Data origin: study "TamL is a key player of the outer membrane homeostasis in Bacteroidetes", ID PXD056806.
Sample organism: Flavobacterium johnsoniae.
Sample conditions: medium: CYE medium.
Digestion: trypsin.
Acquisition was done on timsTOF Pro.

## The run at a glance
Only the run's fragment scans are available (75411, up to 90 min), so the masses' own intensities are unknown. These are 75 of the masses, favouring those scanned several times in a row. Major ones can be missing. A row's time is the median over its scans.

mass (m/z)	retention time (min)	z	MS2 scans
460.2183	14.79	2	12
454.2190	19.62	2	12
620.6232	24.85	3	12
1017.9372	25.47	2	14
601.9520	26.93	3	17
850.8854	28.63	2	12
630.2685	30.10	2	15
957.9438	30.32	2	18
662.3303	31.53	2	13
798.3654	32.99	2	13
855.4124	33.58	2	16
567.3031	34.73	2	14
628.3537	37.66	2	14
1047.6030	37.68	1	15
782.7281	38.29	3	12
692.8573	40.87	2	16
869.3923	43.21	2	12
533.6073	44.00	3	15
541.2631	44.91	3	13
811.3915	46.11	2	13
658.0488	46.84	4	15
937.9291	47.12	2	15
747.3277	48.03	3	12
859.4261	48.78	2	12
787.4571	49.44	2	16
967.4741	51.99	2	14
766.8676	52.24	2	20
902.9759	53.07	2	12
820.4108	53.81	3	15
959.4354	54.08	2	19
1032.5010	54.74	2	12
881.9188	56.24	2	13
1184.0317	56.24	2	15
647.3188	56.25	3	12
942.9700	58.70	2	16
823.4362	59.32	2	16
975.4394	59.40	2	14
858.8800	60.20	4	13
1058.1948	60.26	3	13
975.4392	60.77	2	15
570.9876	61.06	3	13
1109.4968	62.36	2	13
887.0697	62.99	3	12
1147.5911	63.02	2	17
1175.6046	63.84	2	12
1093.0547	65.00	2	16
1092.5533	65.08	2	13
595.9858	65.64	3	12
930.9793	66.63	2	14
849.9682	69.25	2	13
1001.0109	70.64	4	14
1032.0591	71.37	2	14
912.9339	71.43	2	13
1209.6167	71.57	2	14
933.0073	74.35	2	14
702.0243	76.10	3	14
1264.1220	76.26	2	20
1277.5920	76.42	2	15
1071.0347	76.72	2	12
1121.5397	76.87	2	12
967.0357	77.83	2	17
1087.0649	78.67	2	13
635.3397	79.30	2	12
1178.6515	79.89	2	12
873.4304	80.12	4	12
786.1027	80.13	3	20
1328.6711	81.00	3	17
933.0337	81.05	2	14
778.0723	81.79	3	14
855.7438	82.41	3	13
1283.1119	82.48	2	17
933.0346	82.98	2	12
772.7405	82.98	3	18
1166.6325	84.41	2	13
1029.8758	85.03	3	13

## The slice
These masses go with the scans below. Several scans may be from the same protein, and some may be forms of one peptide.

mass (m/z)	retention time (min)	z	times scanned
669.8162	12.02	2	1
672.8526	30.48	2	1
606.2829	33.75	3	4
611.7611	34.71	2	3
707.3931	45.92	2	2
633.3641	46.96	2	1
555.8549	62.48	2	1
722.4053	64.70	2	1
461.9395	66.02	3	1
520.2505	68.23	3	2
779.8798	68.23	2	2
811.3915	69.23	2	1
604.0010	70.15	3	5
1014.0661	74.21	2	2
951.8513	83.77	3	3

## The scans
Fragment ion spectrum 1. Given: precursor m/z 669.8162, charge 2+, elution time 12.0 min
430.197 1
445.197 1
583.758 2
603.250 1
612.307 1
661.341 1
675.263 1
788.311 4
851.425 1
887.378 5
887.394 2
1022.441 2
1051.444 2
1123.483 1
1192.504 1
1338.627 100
Top candidate: DRTDDANVYAAK
Estimated probability: 0.90
Assignments:
  612.307 y11 2+
  788.311 b7
  851.425 y8
  887.378 b8
  1192.504 b11

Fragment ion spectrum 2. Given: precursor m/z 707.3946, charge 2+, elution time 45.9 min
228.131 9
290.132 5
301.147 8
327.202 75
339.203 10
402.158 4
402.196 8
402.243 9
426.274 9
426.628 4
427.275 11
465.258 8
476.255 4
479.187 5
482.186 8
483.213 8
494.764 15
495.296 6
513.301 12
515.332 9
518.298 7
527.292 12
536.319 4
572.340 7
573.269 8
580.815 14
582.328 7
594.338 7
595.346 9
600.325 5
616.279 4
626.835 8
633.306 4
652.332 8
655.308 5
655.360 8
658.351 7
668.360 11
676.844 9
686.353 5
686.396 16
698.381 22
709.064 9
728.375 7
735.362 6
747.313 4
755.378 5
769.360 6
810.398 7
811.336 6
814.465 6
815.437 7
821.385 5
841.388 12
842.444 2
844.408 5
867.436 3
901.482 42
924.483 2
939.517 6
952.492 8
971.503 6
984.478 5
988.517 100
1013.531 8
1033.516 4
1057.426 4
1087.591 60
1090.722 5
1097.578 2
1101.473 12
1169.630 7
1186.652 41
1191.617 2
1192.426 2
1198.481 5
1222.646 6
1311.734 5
Top candidate: NLVVSSQNGIQVR
Estimated probability: 0.99
Assignments:
  228.131 b2
  327.202 b3
  402.196 internal VSSQ
  402.243 y3
  426.274 b4
  494.764 y9 2+
  495.296 b5-H2O
  513.301 b5
  515.332 y4
  572.340 y5
  582.328 b6-H2O
  600.325 b6
  686.396 y6
  698.381 parent-H2O 2+
  814.465 y7
  842.444 b8
  901.482 y8
  971.503 y9-NH3
  988.517 y9
  1087.591 y10
  1169.630 y11-NH3
  1186.652 y11
  1222.646 b12-NH3

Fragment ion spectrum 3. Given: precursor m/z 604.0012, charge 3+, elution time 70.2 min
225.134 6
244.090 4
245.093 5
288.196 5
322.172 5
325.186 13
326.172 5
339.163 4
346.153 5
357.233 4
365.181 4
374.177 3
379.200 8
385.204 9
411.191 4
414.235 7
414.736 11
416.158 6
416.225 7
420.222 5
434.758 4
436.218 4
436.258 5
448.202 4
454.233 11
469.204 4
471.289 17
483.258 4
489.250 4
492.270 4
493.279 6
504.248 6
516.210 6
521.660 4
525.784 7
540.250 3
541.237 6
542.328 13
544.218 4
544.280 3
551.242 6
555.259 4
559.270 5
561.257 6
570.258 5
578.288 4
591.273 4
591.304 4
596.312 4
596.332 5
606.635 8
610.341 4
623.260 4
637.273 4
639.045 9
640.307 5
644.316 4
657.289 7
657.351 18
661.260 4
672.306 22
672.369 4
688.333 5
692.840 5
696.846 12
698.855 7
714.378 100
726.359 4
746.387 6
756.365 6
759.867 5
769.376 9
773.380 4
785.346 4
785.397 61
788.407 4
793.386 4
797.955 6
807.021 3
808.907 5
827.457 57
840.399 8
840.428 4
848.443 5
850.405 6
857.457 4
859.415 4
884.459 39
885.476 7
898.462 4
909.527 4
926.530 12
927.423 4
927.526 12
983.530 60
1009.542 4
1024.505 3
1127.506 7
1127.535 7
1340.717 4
Top candidate: KAGDWGGIVVLGDAPINK
Estimated probability: 0.90
Assignments:
  244.090 internal AGD
  325.186 internal PIN
  414.235 y8 2+
  416.158 internal GDWG
  471.289 y4
  483.258 b10-H2O 2+
  492.270 b10 2+
  540.250 b5-H2O
  541.237 b5-NH3
  542.328 y5
  644.316 a7
  657.351 y6
  672.306 b7
  714.378 y7
  785.397 b8
  827.457 y8
  884.459 b9
  926.530 y9
  927.526 y9 isotope
  983.530 b10

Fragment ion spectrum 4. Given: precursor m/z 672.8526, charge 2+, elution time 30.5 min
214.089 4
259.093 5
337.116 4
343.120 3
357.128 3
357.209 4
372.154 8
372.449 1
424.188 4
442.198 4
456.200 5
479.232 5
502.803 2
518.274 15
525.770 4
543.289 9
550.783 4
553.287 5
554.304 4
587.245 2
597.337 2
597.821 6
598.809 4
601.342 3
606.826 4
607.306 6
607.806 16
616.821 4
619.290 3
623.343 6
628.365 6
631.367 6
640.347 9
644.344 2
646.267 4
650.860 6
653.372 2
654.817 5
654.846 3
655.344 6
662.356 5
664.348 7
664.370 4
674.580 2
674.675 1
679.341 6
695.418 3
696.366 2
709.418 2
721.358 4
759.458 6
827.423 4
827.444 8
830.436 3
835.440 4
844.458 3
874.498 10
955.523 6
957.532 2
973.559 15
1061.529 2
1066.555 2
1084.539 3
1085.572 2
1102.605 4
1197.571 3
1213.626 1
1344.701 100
Top candidate: unassigned

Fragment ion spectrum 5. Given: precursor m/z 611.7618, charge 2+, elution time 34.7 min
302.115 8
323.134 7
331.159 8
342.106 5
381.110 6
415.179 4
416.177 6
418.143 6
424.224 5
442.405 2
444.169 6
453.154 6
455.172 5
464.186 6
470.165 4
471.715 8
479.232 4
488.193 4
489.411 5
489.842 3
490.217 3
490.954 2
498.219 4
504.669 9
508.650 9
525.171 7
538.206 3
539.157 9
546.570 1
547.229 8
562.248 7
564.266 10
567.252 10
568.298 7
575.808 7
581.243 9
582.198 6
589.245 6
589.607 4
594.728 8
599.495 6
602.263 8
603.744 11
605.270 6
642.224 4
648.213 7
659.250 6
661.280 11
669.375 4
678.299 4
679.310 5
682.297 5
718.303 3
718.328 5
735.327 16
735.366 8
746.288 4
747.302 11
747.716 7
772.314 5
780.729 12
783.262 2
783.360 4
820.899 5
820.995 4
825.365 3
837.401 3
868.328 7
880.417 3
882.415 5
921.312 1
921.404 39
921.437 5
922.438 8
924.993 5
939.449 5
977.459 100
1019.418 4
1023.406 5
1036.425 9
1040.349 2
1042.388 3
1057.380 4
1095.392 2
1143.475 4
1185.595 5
Top candidate: WDWGNSESNK
Estimated probability: 0.99
Assignments:
  302.115 b2
  331.159 y3-NH3
  488.193 b3
  547.229 y5-NH3
  564.266 y5
  642.224 b5-NH3
  659.250 b5
  661.280 y6-NH3
  678.299 y6
  718.303 y7-NH3
  735.327 y7
  746.288 b6
  921.404 y8
  1019.418 y9-NH3
  1036.425 y9

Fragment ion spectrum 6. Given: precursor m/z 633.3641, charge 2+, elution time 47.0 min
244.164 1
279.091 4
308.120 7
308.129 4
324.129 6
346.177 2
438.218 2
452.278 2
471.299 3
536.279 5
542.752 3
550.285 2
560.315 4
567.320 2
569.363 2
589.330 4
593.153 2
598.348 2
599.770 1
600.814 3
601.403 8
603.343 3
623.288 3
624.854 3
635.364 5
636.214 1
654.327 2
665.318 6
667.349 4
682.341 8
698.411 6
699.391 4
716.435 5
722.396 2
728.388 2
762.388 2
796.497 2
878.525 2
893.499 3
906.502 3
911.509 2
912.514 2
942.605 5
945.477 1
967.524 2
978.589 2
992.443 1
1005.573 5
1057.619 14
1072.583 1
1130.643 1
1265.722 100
Top candidate: AHDLLDKLVNK
Estimated probability: 0.99
Assignments:
  324.129 b3
  560.315 b10 2+
  589.330 y10-NH3 2+
  601.403 y5
  624.854 parent-NH3 2+
  665.318 b6
  698.411 y6-H2O
  699.391 y6-NH3
  716.435 y6
  906.502 b8
  942.605 y8
  1005.573 b9
  1057.619 y9
  1265.722 parent

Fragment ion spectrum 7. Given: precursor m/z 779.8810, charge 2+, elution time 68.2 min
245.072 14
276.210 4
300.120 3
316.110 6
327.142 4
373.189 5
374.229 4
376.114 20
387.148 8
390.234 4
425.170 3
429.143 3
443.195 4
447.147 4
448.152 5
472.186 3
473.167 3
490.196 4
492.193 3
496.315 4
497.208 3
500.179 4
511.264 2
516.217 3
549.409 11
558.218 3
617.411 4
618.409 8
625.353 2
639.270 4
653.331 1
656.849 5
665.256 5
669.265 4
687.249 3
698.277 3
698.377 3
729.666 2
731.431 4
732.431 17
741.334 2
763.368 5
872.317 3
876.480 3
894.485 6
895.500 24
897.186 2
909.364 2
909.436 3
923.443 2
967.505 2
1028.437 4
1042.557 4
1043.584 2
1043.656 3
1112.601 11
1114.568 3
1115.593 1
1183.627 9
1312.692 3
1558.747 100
Top candidate: MDEAAFYDLIDKK
Estimated probability: 0.99
Assignments:
  316.110 internal DEA
  376.114 b3
  387.148 internal DEAA
  390.234 y3
  429.143 b4-H2O
  447.147 b4
  500.179 b5-H2O
  656.849 y11 2+
  665.256 b6
  731.431 y6
  876.480 y7-H2O
  894.485 y7
  1112.601 y9
  1183.627 y10
  1312.692 y11
  1558.747 parent

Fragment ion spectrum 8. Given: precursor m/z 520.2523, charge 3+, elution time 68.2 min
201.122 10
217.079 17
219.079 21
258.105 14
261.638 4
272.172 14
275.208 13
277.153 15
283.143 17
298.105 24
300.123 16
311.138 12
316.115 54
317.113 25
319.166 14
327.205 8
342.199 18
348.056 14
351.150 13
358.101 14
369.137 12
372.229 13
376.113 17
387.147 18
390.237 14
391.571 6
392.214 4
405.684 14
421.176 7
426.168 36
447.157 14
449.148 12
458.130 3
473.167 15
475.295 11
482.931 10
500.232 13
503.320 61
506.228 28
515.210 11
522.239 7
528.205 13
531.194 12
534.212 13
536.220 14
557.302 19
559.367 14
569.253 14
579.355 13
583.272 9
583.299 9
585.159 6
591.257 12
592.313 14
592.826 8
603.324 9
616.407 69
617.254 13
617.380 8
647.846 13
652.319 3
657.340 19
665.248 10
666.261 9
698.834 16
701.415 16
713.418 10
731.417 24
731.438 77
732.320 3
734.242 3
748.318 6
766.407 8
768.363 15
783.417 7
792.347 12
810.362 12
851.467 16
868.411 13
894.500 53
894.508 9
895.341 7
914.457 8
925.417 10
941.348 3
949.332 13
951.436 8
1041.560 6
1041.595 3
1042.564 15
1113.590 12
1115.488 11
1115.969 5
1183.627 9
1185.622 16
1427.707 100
Same neutral mass as scan 7, at another charge and at about the same time. Recurring here: that scan's b3, b4, b6, y3, y6, y7 and y10.
Top candidate: MDEAAFYDLIDKK
Estimated probability: 0.99
Assignments:
  219.079 a2
  275.208 y2
  298.105 internal DEA-H2O
  316.115 internal DEA
  358.101 b3-H2O
  372.229 y3-H2O
  376.113 b3
  390.237 y3
  426.168 internal FYD
  447.157 b4
  503.320 y4
  592.313 y10 2+
  616.407 y5
  647.846 y11-H2O 2+
  665.248 b6
  713.418 y6-H2O
  731.438 y6
  894.500 y7
  1041.560 y8
  1183.627 y10
  1427.707 y12

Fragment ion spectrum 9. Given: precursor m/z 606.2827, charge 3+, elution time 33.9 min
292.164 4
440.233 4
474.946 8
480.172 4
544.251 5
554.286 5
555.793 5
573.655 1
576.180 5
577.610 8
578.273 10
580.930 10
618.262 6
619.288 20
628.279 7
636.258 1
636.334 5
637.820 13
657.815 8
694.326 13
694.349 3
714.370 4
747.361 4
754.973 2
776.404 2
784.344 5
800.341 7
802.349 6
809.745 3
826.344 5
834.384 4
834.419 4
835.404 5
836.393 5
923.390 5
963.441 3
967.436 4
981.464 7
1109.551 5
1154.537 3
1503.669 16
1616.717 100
Top candidate: SINDDYKFSQGVQC(cam)R
Estimated probability: 0.99
Assignments:
  292.164 internal YK
  619.288 y5
  628.279 b11 2+
  694.326 y11 2+
  747.361 y6
  800.341 y13-NH3 2+
  834.384 y7
  836.393 b7
  963.441 y8-H2O
  981.464 y8
  1109.551 y9
  1616.717 y13

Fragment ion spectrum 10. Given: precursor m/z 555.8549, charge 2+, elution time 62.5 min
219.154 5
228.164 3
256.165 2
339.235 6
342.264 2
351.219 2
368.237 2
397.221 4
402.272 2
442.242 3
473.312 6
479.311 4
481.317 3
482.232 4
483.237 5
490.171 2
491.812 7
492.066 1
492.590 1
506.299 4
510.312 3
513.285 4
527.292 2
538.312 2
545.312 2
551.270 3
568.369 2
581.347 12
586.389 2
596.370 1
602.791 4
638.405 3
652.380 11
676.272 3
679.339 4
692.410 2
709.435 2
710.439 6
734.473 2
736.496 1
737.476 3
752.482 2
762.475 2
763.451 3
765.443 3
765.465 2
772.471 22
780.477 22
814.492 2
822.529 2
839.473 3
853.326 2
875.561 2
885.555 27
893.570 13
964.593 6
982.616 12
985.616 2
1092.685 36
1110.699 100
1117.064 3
Top candidate: KPLWLAAIAK
Estimated probability: 0.99
Assignments:
  256.165 internal LAA
  339.235 b3
  397.221 internal PLW
  402.272 y4
  442.242 internal WLAA
  473.312 y5
  491.812 y9 2+
  581.347 internal PLWLA
  586.389 y6
  638.405 b5
  652.380 internal PLWLAA
  692.410 b6-NH3
  709.435 b6
  752.482 a7
  762.475 b7-H2O
  763.451 b7-NH3
  772.471 y7
  780.477 b7
  875.561 b8-H2O
  885.555 y8
  893.570 b8
  964.593 b9
  982.616 y9
  1110.699 parent

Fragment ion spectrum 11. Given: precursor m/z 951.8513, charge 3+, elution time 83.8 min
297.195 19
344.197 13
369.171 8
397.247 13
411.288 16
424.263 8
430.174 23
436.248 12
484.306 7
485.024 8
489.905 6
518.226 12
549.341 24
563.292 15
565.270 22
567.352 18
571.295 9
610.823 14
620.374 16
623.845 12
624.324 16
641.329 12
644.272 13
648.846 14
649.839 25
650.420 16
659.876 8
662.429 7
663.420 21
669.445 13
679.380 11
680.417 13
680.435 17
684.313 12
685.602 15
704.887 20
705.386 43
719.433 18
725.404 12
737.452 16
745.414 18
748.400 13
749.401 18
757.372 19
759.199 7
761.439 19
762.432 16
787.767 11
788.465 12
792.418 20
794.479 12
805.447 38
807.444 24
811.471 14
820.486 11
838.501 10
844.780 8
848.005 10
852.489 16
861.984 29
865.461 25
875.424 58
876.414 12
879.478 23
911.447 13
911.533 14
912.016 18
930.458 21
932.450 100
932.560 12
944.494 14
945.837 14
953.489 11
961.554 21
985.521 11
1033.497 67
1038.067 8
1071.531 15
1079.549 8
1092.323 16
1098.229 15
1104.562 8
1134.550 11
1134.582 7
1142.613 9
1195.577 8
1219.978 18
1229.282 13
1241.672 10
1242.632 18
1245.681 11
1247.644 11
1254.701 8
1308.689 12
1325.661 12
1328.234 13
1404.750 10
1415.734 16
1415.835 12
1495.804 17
Top candidate: TVPVGILGTAEDATLGLIVTGPNVESAMK
Estimated probability: 0.90
Assignments:
  397.247 b4
  436.248 b5-H2O
  549.341 b6-H2O
  565.270 y5
  567.352 b6
  662.429 b7-H2O
  680.435 b7
  719.433 b8-H2O
  737.452 b8
  820.486 b9-H2O
  838.501 b9
  875.424 y8
  932.450 y9
  945.837 parent-H2O 3+
  1033.497 y10
  1415.734 y14
  1495.804 b16

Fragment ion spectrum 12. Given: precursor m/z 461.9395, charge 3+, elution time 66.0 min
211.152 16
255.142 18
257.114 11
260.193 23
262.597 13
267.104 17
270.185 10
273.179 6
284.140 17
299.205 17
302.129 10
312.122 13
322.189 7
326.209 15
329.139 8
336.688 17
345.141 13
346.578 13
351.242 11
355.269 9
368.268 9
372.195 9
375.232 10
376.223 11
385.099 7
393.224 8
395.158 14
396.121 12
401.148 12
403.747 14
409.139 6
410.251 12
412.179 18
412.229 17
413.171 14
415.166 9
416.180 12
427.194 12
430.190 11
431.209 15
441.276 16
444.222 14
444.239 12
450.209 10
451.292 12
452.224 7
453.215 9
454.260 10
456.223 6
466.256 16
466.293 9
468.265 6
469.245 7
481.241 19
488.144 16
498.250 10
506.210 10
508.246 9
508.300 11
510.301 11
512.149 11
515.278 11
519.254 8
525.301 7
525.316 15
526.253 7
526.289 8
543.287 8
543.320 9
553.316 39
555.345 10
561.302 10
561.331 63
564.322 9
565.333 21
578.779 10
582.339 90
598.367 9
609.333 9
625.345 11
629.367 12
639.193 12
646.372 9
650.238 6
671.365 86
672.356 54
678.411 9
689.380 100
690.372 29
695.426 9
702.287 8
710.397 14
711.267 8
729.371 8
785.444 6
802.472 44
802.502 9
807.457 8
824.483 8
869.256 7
Top candidate: GKLPWIQVSDLK
Estimated probability: 0.90
Assignments:
  260.193 y2
  299.205 b3
  336.688 y6-NH3 2+
  393.224 y7-NH3 2+
  430.190 internal QVSD
  444.239 y4-H2O
  525.316 internal KLPW
  543.320 y5-H2O
  561.331 y5
  564.322 b5-H2O
  582.339 b5
  671.365 y6-H2O
  672.356 y6-NH3
  678.411 b6-NH3
  689.380 y6
  695.426 b6
  785.444 y7-NH3
  802.472 y7

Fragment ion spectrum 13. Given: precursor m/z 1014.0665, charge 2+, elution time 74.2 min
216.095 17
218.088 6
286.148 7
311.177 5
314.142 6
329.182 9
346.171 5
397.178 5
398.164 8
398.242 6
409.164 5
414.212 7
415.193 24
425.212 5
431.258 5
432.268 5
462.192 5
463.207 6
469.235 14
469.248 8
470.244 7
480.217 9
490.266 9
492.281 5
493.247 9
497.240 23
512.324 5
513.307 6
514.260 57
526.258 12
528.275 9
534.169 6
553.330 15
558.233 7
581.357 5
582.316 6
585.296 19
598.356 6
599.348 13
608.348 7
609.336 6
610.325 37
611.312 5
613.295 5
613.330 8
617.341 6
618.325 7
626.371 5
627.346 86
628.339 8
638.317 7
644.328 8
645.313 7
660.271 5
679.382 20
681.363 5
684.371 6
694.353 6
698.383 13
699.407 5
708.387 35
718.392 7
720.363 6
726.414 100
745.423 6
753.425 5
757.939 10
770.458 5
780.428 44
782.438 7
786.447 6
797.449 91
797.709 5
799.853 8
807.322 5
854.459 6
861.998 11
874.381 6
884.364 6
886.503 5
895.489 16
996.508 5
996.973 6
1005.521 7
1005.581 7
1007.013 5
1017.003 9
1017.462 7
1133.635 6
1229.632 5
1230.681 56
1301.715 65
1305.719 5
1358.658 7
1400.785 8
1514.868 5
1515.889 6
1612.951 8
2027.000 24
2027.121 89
Top candidate: TNAQVIVAPTFVNLQAAAAK
Estimated probability: 0.90
Assignments:
  216.095 b2
  314.142 internal NAQ
  397.178 b4-H2O
  398.164 b4-NH3
  415.193 b4
  431.258 y5
  497.240 b5-NH3
  514.260 b5
  599.348 a6
  609.336 b6-H2O
  610.325 b6-NH3
  627.346 b6
  726.414 b7
  780.428 b8-NH3
  786.447 y8
  797.449 b8
  861.998 y17-H2O 2+
  1133.635 y11
  1230.681 y12
  1301.715 y13
  1400.785 y14
  1612.951 y16
  2027.121 parent

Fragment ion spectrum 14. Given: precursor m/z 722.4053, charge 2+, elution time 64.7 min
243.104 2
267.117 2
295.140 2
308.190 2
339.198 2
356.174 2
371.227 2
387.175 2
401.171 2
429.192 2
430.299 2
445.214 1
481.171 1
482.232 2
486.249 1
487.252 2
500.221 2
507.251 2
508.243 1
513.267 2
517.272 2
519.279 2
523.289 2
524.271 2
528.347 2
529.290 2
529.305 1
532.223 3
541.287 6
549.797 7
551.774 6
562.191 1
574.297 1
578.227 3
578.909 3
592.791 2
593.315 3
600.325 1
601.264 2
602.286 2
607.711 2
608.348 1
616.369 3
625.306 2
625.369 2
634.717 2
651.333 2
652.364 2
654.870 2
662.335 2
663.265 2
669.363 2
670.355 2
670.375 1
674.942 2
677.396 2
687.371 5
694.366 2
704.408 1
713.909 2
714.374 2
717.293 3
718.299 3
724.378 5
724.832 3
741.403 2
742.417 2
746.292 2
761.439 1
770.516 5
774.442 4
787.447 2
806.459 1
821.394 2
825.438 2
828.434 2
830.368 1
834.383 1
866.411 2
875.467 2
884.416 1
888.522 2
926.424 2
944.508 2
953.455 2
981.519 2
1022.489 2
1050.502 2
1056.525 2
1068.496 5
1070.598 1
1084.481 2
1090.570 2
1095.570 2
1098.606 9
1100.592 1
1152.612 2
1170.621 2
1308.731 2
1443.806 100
Top candidate: KIEDAIASLENIK
Estimated probability: 0.90
Assignments:
  371.227 b3
  486.249 b4
  593.315 y11-NH3 2+
  616.369 y5
  652.364 b6-H2O
  670.375 b6
  724.378 b7-NH3
  741.403 b7
  774.442 y7
  828.434 b8
  1443.806 parent

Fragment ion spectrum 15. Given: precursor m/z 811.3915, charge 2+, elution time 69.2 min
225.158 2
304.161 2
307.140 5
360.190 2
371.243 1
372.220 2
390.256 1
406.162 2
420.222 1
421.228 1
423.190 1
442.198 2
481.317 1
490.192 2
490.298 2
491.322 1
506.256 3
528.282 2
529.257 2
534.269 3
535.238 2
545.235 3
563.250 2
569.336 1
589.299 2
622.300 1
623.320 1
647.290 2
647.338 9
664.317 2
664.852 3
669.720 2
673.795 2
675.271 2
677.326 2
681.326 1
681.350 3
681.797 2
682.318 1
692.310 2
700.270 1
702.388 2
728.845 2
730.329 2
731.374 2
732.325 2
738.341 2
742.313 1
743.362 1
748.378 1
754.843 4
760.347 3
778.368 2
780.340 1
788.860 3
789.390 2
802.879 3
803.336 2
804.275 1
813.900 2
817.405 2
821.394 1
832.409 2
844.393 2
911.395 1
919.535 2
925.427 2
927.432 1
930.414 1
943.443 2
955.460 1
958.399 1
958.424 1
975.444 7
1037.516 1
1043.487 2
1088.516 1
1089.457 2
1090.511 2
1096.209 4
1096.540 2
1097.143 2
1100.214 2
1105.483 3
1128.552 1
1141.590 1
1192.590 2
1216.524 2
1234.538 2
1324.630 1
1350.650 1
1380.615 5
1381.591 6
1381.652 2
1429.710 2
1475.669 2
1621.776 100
Top candidate: IKFEEMYFNLC(cam)K
Estimated probability: 0.99
Assignments:
  225.158 b2-NH3
  307.140 y2
  371.243 b3-H2O
  406.162 internal FEE
  420.222 y3
  534.269 y4
  647.338 b5
  664.317 y5-NH3
  681.350 y5
  681.797 y10-H2O 2+
  738.341 b11 2+
  754.843 y11 2+
  778.368 b6
  802.879 parent-NH3 2+
  844.393 y6
  958.424 y7-NH3
  975.444 y7
  1088.516 b8
  1216.524 y9-NH3
  1380.615 y10
  1475.669 b11
  1621.776 parent

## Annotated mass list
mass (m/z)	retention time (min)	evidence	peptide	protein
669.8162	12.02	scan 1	DRTDDANVYAAK	Acriflavin resistance protein (A5FKH7)
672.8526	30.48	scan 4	not assigned	-
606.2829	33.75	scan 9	SINDDYKFSQGVQC(cam)R	T9SS C-terminal target domain-containing protein (A0A1M6PPE8)
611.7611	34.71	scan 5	WDWGNSESNK	DUF2723 domain-containing protein (A0A1M6RAS5)
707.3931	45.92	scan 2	NLVVSSQNGIQVR	Acriflavin resistance protein (A5FKH7)
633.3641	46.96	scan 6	AHDLLDKLVNK	DUF2723 domain-containing protein (A0A1M6RAS5)
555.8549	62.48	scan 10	KPLWLAAIAK	Alkyl hydroperoxide reductase/ Thiol specific antioxidant/ Mal allergen (A5FEG4)
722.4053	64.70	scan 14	KIEDAIASLENIK	Acriflavin resistance protein (A5FKH7)
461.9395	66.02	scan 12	GKLPWIQVSDLK	Alkyl hydroperoxide reductase/ Thiol specific antioxidant/ Mal allergen (A5FEG4)
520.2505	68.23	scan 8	MDEAAFYDLIDKK	Acriflavin resistance protein (A5FKH7)
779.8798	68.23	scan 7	MDEAAFYDLIDKK	Acriflavin resistance protein (A5FKH7)
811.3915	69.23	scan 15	IKFEEMYFNLC(cam)K	T9SS C-terminal target domain-containing protein (A0A1M6PPE8)
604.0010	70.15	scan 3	KAGDWGGIVVLGDAPINK	T9SS C-terminal target domain-containing protein (A0A1M6PPE8)
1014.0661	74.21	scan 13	TNAQVIVAPTFVNLQAAAAK	tpiA
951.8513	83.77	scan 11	TVPVGILGTAEDATLGLIVTGPNVESAMK	Acriflavin resistance protein (A5FKH7)

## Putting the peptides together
- Scans 1, 2, 7, 8, 11 and 14: 5 peptides of Acriflavin resistance protein (Fjoh_1268, A5FKH7). These scans cover residues 66-78, 147-159, 241-253, 633-644 and 660-688 of its 1058 residues.
- Scans 3, 9 and 15: 3 peptides of T9SS C-terminal target domain-containing protein (SAMN05444388_108162, A0A1M6PPE8). These scans cover residues 128-145, 237-251 and 358-369 of its 430 residues.
- Scans 5 and 6: 2 peptides of DUF2723 domain-containing protein (SAMN05444388_101302, A0A1M6RAS5). These scans cover residues 934-943 and 1015-1025 of its 1093 residues.
- Scans 10 and 12: 2 peptides of Alkyl hydroperoxide reductase/ Thiol specific antioxidant/ Mal allergen (Fjoh_3383, A5FEG4). These scans cover residues 95-116 of its 164 residues.